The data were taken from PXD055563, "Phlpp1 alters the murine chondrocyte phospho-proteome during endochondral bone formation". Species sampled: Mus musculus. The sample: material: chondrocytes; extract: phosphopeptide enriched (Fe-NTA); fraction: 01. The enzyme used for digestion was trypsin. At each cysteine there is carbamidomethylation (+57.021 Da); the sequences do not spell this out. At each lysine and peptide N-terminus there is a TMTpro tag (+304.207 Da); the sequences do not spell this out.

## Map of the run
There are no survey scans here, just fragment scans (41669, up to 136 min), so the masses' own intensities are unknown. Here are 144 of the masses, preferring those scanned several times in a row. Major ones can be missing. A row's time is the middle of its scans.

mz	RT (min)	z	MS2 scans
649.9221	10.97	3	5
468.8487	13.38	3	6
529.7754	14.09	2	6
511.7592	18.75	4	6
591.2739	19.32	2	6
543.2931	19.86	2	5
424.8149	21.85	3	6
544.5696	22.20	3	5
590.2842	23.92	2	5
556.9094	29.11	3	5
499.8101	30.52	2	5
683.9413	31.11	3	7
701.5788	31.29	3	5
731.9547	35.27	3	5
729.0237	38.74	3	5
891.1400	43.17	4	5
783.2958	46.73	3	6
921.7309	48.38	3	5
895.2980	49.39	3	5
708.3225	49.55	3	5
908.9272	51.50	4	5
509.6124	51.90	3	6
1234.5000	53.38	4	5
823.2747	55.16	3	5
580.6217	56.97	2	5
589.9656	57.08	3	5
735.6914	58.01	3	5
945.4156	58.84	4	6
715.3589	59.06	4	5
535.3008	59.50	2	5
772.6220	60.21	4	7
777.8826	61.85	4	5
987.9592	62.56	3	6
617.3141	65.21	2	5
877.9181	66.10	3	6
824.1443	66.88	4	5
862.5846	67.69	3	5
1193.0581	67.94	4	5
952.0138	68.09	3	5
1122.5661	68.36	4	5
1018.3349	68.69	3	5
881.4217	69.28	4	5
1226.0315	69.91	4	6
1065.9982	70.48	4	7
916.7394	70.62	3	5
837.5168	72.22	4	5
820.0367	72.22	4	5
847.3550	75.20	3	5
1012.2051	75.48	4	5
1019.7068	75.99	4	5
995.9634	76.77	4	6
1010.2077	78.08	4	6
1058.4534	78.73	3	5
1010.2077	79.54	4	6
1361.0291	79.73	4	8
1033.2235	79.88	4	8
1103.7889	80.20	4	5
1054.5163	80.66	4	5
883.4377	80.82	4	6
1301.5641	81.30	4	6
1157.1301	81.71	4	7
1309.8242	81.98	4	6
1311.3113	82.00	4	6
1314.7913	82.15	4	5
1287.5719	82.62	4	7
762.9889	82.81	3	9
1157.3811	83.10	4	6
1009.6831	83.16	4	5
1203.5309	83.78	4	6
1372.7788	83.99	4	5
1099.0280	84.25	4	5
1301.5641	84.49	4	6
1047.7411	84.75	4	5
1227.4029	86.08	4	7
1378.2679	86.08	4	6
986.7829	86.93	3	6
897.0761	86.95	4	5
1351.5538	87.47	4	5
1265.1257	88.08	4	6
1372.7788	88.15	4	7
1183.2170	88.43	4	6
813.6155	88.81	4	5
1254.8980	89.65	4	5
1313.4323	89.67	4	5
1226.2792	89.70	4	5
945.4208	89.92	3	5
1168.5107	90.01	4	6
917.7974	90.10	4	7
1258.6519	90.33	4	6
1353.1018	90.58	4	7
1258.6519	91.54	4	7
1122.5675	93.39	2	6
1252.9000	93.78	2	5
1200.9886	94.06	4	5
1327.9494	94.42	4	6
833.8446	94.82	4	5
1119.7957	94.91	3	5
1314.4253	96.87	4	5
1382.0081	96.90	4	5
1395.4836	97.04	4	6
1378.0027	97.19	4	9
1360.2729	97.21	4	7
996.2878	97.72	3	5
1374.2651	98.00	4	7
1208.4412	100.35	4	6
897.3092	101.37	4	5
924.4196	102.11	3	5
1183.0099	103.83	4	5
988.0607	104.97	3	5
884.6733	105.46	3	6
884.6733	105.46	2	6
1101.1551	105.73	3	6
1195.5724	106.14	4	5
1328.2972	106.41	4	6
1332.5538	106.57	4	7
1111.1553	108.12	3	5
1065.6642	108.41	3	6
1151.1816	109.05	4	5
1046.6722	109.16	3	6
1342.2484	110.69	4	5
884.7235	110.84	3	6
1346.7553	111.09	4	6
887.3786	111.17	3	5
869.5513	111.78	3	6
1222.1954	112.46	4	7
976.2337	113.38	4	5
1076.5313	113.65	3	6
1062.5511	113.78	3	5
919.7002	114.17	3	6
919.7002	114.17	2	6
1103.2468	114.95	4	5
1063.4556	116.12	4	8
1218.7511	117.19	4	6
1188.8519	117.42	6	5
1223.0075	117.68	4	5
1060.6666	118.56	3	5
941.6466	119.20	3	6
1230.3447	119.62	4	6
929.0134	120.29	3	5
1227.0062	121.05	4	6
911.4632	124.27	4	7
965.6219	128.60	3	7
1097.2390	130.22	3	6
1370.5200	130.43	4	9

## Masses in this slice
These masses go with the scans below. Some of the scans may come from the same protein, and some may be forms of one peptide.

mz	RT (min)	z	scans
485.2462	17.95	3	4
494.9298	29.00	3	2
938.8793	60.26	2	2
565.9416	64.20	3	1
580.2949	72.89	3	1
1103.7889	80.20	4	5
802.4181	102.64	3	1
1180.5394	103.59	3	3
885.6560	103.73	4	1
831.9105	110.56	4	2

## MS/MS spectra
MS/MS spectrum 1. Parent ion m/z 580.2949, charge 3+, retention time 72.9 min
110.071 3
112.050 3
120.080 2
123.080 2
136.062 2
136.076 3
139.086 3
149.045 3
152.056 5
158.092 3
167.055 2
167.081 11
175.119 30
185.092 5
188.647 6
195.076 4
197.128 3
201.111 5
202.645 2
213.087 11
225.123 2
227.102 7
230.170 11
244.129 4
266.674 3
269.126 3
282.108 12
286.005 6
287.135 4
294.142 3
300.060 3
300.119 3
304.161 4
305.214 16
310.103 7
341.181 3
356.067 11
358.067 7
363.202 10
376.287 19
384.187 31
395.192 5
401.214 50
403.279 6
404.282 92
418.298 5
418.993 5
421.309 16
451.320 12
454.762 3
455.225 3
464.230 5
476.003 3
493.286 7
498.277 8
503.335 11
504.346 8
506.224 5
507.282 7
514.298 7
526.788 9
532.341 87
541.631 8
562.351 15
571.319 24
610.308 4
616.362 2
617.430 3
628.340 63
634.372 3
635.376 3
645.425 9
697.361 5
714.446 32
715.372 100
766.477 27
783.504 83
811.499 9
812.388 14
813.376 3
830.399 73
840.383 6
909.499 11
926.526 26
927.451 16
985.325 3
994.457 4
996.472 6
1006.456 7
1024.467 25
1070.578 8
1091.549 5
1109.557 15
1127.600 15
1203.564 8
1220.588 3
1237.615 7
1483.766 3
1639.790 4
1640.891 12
Peak annotations: y7 = 715.372, b1 = 404.282, b2 = 532.341, y8 = 830.399, y6 = 628.340, y3 = 401.214, b4-98 = 714.446, y3-17 = 384.187, y1 = 175.119, b6-98 = 926.526, y5 = 571.319, a1 = 376.287, y9 = 927.451, whole tag = 305.214, y11-98 = 1109.557, b9-98 = 1127.600, y8-18 = 812.388, PDS-18 internal = 282.108, PD internal = 213.087, b5-98 = 811.499, b3 = 645.425, b8-98 = 1070.578, a2 = 504.346, y4 = 514.298, PE internal = 227.102, y12-98 = 1237.615, y10-98 = 996.472, y3^2 = 201.111, PD-28 internal = 185.092, y9^2 = 464.230, y7-18 = 697.361, y2 = 304.161, y2-17 = 287.135, PDS internal = 300.119, a3 = 617.430, y1-17 = 158.092, y8-17 = 813.376, y9-18^2 = 455.225
Proposed sequence: VQIS(ph)PDSGGLPER
Estimated confidence: confident
From: Far upstream element-binding protein 2 (Khsrp, Q3U0V1)

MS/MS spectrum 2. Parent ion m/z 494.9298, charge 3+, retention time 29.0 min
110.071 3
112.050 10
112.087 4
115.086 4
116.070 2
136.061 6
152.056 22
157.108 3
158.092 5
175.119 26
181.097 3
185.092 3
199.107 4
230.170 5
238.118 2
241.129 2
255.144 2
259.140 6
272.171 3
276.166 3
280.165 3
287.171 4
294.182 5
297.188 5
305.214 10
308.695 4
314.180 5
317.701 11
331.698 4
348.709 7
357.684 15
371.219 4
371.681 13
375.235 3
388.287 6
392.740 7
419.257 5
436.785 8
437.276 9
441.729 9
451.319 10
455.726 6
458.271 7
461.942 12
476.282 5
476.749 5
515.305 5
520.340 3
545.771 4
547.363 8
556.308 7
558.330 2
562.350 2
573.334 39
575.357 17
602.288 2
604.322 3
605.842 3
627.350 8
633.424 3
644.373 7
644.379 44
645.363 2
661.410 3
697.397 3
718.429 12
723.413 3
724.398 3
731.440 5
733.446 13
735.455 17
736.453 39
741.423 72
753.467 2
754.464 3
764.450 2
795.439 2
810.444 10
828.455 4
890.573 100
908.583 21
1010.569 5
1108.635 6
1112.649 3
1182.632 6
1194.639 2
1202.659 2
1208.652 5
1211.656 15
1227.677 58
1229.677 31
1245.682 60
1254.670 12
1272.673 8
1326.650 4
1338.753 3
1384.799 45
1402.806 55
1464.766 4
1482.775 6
Peak annotations: y7 = 741.423, b3-98 = 644.379, y5 = 573.334, y1 = 175.119, b2 = 575.357, b3^2 = 371.681, y8-98 = 810.444, whole tag = 305.214, a2 = 547.363, y6-17 = 627.350, y5-17 = 556.308, y4-18 = 458.271, y6 = 644.373, b5^2 = 455.726, y2-17 = 259.140, precursor = 1482.775, y6-17^2 = 314.180, y1-17 = 158.092, y4 = 476.282, b7-98 = 1010.569, b1 = 419.257, b7-18^2 = 545.771, immonium R-17 = 112.087, y5^2 = 287.171, y7^2 = 371.219, y2 = 276.166, y7-17 = 724.398, y7-18 = 723.413, y3 = 375.235, y1-18 = 157.108, b9-98^2 = 605.842, b2-17 = 558.330
Proposed sequence: NRS(ph)PAPTVTR
Estimated confidence: confident
From: Kinesin-like protein KIF26B (Kif26b, Q7TNC6)

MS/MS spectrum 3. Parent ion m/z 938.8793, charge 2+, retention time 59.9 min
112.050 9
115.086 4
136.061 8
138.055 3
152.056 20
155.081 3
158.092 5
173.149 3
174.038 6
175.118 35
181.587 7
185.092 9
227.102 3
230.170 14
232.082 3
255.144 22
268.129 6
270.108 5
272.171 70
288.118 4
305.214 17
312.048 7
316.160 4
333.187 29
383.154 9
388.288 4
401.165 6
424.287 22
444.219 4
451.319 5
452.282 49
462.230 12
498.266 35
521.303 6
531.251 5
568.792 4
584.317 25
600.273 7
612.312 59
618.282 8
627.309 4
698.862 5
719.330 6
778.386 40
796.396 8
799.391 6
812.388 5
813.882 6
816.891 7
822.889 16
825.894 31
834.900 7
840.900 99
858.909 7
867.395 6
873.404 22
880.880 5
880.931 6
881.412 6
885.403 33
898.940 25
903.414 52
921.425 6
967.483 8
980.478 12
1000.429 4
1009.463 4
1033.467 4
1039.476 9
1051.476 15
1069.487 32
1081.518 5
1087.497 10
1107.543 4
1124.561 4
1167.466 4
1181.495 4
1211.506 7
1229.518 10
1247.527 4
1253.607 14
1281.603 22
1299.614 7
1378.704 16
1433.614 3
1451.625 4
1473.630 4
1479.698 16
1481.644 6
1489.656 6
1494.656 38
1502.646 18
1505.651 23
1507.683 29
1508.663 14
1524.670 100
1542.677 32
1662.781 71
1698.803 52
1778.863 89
Peak annotations: b2 = 612.312, y9-98 = 903.414, b1 = 452.282, b4-98 = 778.386, y1 = 175.118, y3 = 333.187, a2 = 584.317, a1 = 424.287, whole tag = 305.214, y4 = 462.230, y6-98 = 618.282, y7-98 = 719.330, y1-17 = 158.092, EGT-18 internal = 270.108, y5-98 = 531.251, y11-98 = 1167.466, y3-17 = 316.160, EGT internal = 288.118, y4-18 = 444.219
Proposed sequence: FCPS(ph)PSTSS(ph)EGTR
Estimated confidence: leaning
Other possibilities: FCPS(ph)PSTS(ph)SEGTR [doubtful]; FCPSPS(ph)TSS(ph)EGTR [doubtful]
Same sequence; the site is what is uncertain.
From: Deoxycytidine kinase (Dck, P43346)

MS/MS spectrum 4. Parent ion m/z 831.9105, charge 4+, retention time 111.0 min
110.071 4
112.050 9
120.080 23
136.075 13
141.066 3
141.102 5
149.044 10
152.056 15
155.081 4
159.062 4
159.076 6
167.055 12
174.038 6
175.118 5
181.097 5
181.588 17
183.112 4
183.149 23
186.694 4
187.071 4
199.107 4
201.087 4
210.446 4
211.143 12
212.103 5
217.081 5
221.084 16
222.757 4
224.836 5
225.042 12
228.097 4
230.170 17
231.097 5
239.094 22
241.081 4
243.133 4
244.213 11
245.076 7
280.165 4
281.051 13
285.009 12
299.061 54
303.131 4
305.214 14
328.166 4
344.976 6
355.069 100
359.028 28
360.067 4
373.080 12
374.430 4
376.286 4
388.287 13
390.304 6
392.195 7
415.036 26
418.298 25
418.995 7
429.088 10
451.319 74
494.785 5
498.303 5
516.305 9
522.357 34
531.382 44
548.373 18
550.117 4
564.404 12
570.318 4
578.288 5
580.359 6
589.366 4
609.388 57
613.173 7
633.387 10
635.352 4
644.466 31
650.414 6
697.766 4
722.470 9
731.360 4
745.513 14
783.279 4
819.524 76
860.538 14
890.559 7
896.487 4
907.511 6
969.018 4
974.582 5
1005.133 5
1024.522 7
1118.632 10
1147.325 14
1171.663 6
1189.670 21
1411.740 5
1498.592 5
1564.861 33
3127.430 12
Peak annotations: y5 = 819.524, y1 = 451.319, y3 = 609.388, b2 = 531.382, y2 = 522.357, b3 = 644.466, b1 = 418.298, immonium F = 120.080, b9 = 1189.670, b4 = 745.513, whole tag = 305.214, b5 = 860.538, b8 = 1118.632, y4 = 722.470, y6 = 890.559, b9-18 = 1171.663, a1 = 390.304, b6 = 974.582
Proposed sequence: LILTDNGSAPTFCS(ph)DDEDVAPLSAK
Estimated confidence: tentative
Other possibilities: LILTDNGSAPT(ph)FCSDDEDVAPLSAK [tentative]
Same sequence; the site is what is uncertain.
From: Protein FAM193A (Fam193a, Q8CGI1)

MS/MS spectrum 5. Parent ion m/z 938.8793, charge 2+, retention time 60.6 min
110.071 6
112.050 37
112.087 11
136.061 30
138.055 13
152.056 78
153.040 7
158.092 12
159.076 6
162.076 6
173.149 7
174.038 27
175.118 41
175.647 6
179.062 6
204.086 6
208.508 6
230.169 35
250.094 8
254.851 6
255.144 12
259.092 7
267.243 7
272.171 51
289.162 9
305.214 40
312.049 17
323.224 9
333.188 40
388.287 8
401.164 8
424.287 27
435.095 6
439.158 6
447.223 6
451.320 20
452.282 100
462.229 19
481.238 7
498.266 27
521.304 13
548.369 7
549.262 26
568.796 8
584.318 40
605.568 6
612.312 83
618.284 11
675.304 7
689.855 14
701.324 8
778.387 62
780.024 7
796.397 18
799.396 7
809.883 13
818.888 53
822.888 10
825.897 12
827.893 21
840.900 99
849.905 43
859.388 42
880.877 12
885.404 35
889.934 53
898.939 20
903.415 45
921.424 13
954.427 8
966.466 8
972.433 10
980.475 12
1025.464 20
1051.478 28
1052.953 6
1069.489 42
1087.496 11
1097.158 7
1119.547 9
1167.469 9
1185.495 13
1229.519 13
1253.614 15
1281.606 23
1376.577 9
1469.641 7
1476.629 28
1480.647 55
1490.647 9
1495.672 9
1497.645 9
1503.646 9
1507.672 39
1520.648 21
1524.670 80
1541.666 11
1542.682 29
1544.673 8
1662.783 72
Peak annotations: b1 = 452.282, b2 = 612.312, b4-98 = 778.387, y9-98 = 903.415, y1 = 175.118, a2 = 584.318, y3 = 333.188, whole tag = 305.214, a1 = 424.287, y5 = 549.262, y4 = 462.229, y1-17 = 158.092, y6-98 = 618.284, immonium R-17 = 112.087, y11-98 = 1167.469
Proposed sequence: FCPS(ph)PSTS(ph)SEGTR
Estimated confidence: tentative
Other possibilities: FCPSPST(ph)S(ph)SEGTR [doubtful]; FCPSPS(ph)TS(ph)SEGTR [doubtful]; FCPS(ph)PS(ph)TSSEGTR [doubtful]
Same sequence; the site is what is uncertain.
From: Deoxycytidine kinase (Dck, P43346)

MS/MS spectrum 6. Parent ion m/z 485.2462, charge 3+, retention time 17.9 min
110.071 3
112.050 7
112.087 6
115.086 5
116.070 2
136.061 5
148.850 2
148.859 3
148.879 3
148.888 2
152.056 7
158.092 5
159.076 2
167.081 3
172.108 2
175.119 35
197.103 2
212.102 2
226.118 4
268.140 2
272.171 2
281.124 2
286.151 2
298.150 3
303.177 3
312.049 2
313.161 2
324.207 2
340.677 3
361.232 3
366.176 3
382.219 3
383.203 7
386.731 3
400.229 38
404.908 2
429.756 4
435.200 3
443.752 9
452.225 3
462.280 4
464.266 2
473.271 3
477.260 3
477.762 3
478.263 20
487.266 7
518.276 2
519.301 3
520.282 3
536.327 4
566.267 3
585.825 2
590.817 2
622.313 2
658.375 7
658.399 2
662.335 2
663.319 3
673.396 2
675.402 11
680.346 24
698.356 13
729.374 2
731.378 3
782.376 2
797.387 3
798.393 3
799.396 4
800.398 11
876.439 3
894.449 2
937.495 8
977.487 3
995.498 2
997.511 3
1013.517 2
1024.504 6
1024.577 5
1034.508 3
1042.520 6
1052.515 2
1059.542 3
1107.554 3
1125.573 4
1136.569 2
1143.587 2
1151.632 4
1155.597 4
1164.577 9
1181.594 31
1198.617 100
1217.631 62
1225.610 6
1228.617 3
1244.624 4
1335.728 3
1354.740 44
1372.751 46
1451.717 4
Peak annotations: y3 = 400.229, y1 = 175.119, y6-18 = 680.346, y6 = 698.356, y3-17 = 383.203, y4 = 487.266, immonium R-17 = 112.087, y1-17 = 158.092, y6-18^2 = 340.677, y3-18 = 382.219, y2 = 303.177, y2-17 = 286.151, y8-17 = 894.449, b4-98 = 658.399
Proposed sequence: GT(ph)GRPNSPQR
Estimated confidence: fairly confident
Other possibilities: GTGRPNS(ph)PQR [doubtful]
Same sequence; the site is what is uncertain.
From: CD2 antigen cytoplasmic tail-binding protein 2 (Cd2bp2, Q9CWK3)

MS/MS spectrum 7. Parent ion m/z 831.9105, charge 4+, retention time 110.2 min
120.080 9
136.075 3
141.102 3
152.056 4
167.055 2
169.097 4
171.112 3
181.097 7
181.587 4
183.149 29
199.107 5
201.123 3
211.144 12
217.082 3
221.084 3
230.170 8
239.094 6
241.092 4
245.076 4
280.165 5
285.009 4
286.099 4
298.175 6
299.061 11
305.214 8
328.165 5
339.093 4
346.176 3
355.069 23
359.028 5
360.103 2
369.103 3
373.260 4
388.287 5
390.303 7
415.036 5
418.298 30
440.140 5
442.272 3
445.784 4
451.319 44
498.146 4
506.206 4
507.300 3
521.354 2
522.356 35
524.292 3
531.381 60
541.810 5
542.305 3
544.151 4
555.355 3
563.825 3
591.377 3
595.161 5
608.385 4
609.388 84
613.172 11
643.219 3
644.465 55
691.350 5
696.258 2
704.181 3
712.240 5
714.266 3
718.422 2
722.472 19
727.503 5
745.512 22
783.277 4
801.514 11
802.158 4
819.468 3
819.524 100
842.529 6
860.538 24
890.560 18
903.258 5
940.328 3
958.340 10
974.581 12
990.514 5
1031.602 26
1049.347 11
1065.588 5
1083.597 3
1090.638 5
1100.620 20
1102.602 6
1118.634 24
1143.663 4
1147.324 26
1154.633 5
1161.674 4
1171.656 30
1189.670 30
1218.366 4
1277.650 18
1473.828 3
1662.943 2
Peak annotations: y5 = 819.524, y3 = 609.388, b2 = 531.381, b3 = 644.465, y1 = 451.319, y2 = 522.356, b1 = 418.298, b9 = 1189.670, b9-18 = 1171.656, PL-28 internal = 183.149, b7 = 1031.602, b5 = 860.538, b8 = 1118.634, b4 = 745.512, b8-18 = 1100.620, y4 = 722.472, y6 = 890.560, PL internal = 211.144, b6 = 974.581, y5-18 = 801.514, immonium F = 120.080, whole tag = 305.214, PT-18 internal = 181.097, a1 = 390.303, PLS internal = 298.175, b5-18 = 842.529, a8 = 1090.638, PTF-18 internal = 328.165, PT internal = 199.107, b4-18 = 727.503, PLS-18 internal = 280.165, a9 = 1161.674, DE internal = 245.076, y6^2 = 445.784, PTFC internal = 506.206, AP internal = 169.097, y3-18 = 591.377, VA internal = 171.112, PTF internal = 346.176, AP-28 internal = 141.102, LS internal = 201.123, TD internal = 217.082, DDE internal = 360.103
Proposed sequence: LILTDNGSAPTFCS(ph)DDEDVAPLSAK
Estimated confidence: tentative
Other possibilities: LILTDNGSAPT(ph)FCSDDEDVAPLSAK [doubtful]
Same sequence; the site is what is uncertain.
From: Protein FAM193A (Fam193a, Q8CGI1)

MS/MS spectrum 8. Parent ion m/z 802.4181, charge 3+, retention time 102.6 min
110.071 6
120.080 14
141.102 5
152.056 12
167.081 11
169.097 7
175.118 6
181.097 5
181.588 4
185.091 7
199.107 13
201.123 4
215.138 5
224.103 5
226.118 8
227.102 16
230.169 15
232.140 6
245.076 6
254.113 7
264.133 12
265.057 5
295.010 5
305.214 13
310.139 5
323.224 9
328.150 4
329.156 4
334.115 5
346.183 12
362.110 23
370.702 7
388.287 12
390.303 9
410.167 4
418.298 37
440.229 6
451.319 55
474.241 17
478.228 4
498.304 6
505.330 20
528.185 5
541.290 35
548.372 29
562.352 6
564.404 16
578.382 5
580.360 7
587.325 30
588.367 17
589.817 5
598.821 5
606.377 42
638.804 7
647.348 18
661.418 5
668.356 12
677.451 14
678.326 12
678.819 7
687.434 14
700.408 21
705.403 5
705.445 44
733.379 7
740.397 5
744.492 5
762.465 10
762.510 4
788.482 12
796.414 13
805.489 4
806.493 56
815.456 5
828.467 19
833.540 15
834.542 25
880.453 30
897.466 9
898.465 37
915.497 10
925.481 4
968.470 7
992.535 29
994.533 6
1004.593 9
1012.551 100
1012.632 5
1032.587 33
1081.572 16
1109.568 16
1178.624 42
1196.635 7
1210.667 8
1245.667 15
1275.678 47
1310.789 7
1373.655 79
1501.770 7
Peak annotations: y9 = 1012.551, y12 = 1373.655, b5 = 806.493, y12-98 = 1275.678, b4 = 705.445, b3 = 606.377, y11-98 = 1178.624, b1 = 418.298, y8-17 = 898.465, y10-98^2 = 541.290, b7 = 1032.587, y5 = 587.325, PPS(ph) internal = 362.110, y6 = 700.408, b2 = 505.330, y7 = 828.467, b3-18 = 588.367, y4 = 474.241, PE internal = 227.102, y10-98 = 1081.572, a4 = 677.451, b4-18 = 687.434, TP internal = 199.107, precursor-18^3 = 796.414, whole tag = 305.214, b5-18 = 788.482, y12-18^2 = 678.326, y3 = 346.183, PS-18 internal = 167.081, y8 = 915.497, a7 = 1004.593, a1 = 390.303, y12-17^2 = 678.819, y11^2 = 638.804, PS internal = 185.091, y14-98 = 1501.770, y1 = 175.118, y2 = 232.140, y9-18 = 994.533, PS(ph) internal = 265.057, TPE-18 internal = 310.139, a3 = 578.382, TP-18 internal = 181.097, y11-98^2 = 589.817, y3-17 = 329.156, TV internal = 201.123, TPE internal = 328.150
Proposed sequence: LSTVTPEPPS(ph)PSQLLQNGR
Estimated confidence: confident
From: Protein FAM193A (Fam193a, Q8CGI1)
Probable co-eluting peptide: YEAAGTLVTLSSAPTAIK, 3+, precursor 801.13. Ions: y1 = 451.319, y2 = 564.404, b3 = 668.356, y5 = 833.540, b6 = 897.466, b9 = 1210.667

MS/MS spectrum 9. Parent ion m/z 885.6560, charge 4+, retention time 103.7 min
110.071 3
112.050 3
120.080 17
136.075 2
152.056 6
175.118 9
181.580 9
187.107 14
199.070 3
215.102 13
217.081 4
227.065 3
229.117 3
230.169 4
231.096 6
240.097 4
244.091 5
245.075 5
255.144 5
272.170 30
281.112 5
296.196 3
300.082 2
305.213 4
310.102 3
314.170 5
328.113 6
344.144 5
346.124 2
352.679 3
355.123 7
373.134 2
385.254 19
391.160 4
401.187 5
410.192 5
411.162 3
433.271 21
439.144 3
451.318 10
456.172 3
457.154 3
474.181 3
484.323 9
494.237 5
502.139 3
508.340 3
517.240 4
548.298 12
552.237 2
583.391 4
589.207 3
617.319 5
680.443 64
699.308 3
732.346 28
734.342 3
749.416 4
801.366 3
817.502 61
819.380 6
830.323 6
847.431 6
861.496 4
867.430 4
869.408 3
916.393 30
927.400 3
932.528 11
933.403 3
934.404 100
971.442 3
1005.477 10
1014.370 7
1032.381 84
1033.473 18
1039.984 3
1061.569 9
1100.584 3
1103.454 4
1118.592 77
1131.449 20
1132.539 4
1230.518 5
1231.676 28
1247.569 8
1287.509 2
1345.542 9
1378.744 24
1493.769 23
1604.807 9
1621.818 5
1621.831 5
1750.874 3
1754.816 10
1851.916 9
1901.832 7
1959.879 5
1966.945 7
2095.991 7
Peak annotations: b6-98 = 934.404, b6 = 1032.381, y10 = 1118.592, y6 = 680.443, y7 = 817.502, y2 = 272.170, y11 = 1231.676, y12 = 1378.744, y13 = 1493.769, b1 = 433.271, b7 = 1131.449, y3 = 385.254, b7-98 = 1033.473, immonium F = 120.080, DV-28 internal = 187.107, DV internal = 215.102, b2 = 548.298, y8 = 932.528, y4 = 484.323, y1 = 175.118, y9 = 1061.569, y14-17 = 1604.807, y16 = 1851.916, b9 = 1345.542, b9-98 = 1247.569, y18 = 2095.991, y17 = 1966.945, EQD-18 internal = 355.123, b6-18 = 1014.370, b5-98 = 819.380, EDT-18 internal = 328.113, b4 = 830.323, TE internal = 231.096, y2-17 = 255.144, b3-98 = 617.319, DVV internal = 314.170, y14 = 1621.831, DVE internal = 344.144, b8 = 1230.518, QD internal = 244.091, ED internal = 245.075, y15-17^2 = 867.430, whole tag = 305.213, b8-98 = 1132.539, y5 = 583.391, DT internal = 217.081, a7 = 1103.454, QDF internal = 391.160, DTEQ internal = 474.181, DT-18 internal = 199.070, immonium H = 110.071, y15 = 1750.874, y10-18 = 1100.584, ED-18 internal = 227.065, VE internal = 229.117, PVV internal = 296.196, y18-17^2 = 1039.984, EDT internal = 346.124, EQD internal = 373.134
Proposed sequence: QDS(ph)DSDVVDVEDTEQDFIGEDHPVVIPR
Estimated confidence: confident
From: Calmodulin-regulated spectrin-associated protein 1 (Camsap1, A2AHC3)

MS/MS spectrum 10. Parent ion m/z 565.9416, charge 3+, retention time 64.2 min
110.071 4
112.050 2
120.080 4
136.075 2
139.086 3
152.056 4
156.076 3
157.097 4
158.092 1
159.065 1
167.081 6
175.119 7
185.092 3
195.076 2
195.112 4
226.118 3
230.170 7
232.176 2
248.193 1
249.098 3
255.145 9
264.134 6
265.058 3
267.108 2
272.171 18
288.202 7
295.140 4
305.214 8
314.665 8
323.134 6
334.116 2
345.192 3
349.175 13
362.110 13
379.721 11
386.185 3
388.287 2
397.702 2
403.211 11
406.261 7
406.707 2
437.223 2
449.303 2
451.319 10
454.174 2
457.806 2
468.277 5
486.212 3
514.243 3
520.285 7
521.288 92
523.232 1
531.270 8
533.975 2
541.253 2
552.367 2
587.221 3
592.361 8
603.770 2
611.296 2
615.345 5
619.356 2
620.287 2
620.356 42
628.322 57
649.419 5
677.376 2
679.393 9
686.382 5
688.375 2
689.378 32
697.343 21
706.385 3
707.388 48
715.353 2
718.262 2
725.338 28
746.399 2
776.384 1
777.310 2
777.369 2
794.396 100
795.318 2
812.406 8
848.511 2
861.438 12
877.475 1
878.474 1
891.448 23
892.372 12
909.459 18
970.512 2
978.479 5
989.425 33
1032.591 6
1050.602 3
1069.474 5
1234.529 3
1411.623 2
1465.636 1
Peak annotations: y7-98 = 794.396, b2 = 521.288, y5 = 628.322, b4 = 707.388, b3 = 620.356, y8 = 989.425, b4-18 = 689.378, y8-98 = 891.448, y6-98 = 697.343, y2 = 272.171, y6-98^2 = 349.175, PPS(ph) internal = 362.110, y7 = 892.372, y3 = 403.211, y2-17 = 255.145, a4 = 679.393, y5^2 = 314.665, y4 = 531.270, whole tag = 305.214, a3 = 592.361, b1 = 406.261, y1 = 175.119, SP-18 internal = 167.081, y9-98 = 978.479, SP-28 internal = 157.097, PP internal = 195.112, PQ internal = 226.118, PS(ph) internal = 265.058, y8-18^2 = 486.212, y3-17 = 386.185, PPS(ph)PQ internal = 587.221, y4-17 = 514.243, SP internal = 185.092, y7-98^2 = 397.702, y6 = 795.318, PPS(ph)PQM internal = 718.262, y6-18 = 777.310, y5-17 = 611.296, b7-98 = 970.512, y1-17 = 158.092
Proposed sequence: TDVSPPS(ph)PQMPR
Estimated confidence: confident
From: Calmodulin-regulated spectrin-associated protein 1 (Camsap1, A2AHC3)

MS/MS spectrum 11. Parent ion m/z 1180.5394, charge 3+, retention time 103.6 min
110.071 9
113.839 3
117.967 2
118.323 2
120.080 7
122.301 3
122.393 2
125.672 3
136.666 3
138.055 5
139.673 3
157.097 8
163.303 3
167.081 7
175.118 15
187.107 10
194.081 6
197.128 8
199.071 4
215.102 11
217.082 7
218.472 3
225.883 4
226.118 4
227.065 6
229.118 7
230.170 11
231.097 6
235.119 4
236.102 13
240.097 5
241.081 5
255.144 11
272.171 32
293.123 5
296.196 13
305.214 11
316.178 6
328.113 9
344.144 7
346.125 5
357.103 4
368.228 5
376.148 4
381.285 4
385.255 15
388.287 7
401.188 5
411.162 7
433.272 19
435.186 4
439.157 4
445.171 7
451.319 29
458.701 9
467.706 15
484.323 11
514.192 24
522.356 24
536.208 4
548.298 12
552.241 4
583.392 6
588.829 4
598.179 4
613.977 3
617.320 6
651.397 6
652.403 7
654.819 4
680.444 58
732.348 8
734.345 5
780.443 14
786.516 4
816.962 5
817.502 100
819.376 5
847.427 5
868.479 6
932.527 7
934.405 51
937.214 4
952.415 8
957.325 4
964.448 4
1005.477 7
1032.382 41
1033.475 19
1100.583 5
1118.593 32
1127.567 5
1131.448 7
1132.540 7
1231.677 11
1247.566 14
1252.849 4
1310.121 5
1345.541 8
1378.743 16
Same neutral mass as scan 9, at another charge and at about the same time. The peaks in common include that scan's y4, y5, y6, y7, y8, y10, y11 and y12.
Peak annotations: y7 = 817.502, y6 = 680.444, b6-98 = 934.405, b6 = 1032.382, y2 = 272.171, y10 = 1118.593, b7-98 = 1033.475, b1 = 433.272, y12 = 1378.743, y1 = 175.118, y3 = 385.255, b9-98 = 1247.566, PVV internal = 296.196, b2 = 548.298, y2-17 = 255.144, y4 = 484.323, y11 = 1231.677, whole tag = 305.214, DV internal = 215.102, DV-28 internal = 187.107, EDT-18 internal = 328.113, immonium H = 110.071, b9 = 1345.541, b4-98 = 732.348, PV internal = 197.128, b8-98 = 1132.540, immonium F = 120.080, DT internal = 217.082, b7 = 1131.448, y8 = 932.527, DVE internal = 344.144, VE internal = 229.118, b3-98 = 617.320, TE internal = 231.097, y5 = 583.392, b5-98 = 819.376, y3-17 = 368.228, EDT internal = 346.125, y10-18 = 1100.583, GEDH internal = 439.157, DT-18 internal = 199.071, HP internal = 235.119
Proposed sequence: QDS(ph)DSDVVDVEDTEQDFIGEDHPVVIPR
Estimated confidence: fairly confident
Other possibilities: QDSDS(ph)DVVDVEDTEQDFIGEDHPVVIPR [doubtful]
Same sequence; the site is what is uncertain.
From: Calmodulin-regulated spectrin-associated protein 1 (Camsap1, A2AHC3)

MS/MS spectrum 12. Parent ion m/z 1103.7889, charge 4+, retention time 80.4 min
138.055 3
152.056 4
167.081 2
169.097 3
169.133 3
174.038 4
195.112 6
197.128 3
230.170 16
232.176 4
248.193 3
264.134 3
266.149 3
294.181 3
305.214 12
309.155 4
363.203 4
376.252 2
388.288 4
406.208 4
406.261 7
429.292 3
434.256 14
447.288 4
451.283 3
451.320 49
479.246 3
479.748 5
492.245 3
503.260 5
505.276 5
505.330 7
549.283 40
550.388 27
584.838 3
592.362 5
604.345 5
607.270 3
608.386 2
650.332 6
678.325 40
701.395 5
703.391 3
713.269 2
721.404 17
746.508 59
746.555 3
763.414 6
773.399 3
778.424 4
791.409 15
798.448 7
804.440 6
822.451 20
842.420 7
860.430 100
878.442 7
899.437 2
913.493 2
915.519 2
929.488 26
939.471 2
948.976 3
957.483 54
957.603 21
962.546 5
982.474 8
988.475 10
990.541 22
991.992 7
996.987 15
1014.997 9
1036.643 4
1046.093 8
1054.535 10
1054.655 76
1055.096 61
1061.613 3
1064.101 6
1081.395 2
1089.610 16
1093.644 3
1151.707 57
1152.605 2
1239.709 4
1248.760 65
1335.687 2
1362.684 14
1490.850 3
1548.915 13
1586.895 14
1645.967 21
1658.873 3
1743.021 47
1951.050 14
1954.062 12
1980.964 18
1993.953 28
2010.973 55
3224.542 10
Peak annotations: y1 = 451.320, y13 = 1743.021, b7 = 990.541, y12 = 1645.967, b5 = 822.451, b4 = 721.404, b8 = 1089.610, y11 = 1548.915, whole tag = 305.214, b1 = 406.261, b2 = 505.330, b5-18 = 804.440, a7 = 962.546, b3 = 592.362, y8 = 1239.709, b4-18 = 703.391, a8 = 1061.613, y7^2 = 584.838, y5 = 915.519
Proposed sequence: TVSETPAVPPVS(ph)EDEDDDDDATPPPVIAPRPEHTK
Estimated confidence: tentative
Other possibilities: TVSETPAVPPVSEDEDDDDDAT(ph)PPPVIAPRPEHTK [doubtful]
Same sequence; the site is what is uncertain.
From: non-specific serine/threonine protein kinase (Pak1, G5E884)

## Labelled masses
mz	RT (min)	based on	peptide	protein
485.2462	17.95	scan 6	GT(ph)GRPNSPQR (site uncertain)	Cd2bp2
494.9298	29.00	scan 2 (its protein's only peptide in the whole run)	NRS(ph)PAPTVTR	Kif26b (rests on one peptide)
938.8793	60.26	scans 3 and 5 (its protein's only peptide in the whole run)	FCPS(ph)PSTSS(ph)EGTR (site uncertain)	Dck (rests on one peptide)
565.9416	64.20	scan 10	TDVSPPS(ph)PQMPR	Camsap1
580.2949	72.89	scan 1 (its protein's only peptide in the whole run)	VQIS(ph)PDSGGLPER	Khsrp (rests on one peptide)
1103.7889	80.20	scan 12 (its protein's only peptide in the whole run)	TVSETPAVPPVS(ph)EDEDDDDDATPPPVIAPRPEHTK (site uncertain)	Pak1 (rests on one peptide)
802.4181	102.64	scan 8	LSTVTPEPPS(ph)PSQLLQNGR	Fam193a
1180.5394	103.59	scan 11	QDS(ph)DSDVVDVEDTEQDFIGEDHPVVIPR (site uncertain)	Camsap1
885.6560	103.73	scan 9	QDS(ph)DSDVVDVEDTEQDFIGEDHPVVIPR	Camsap1
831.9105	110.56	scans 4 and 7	LILTDNGSAPTFCS(ph)DDEDVAPLSAK (site uncertain)	Fam193a

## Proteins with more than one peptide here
- Scans 4, 7 and 8: 2 peptides of Protein FAM193A (Fam193a, Q8CGI1). These scans cover residues 280-304 and 1127-1145 of its 1231 residues.
- Scans 9, 10 and 11: 2 peptides of Calmodulin-regulated spectrin-associated protein 1 (Camsap1, A2AHC3). These scans cover residues 547-558 and 732-759 of its 1581 residues.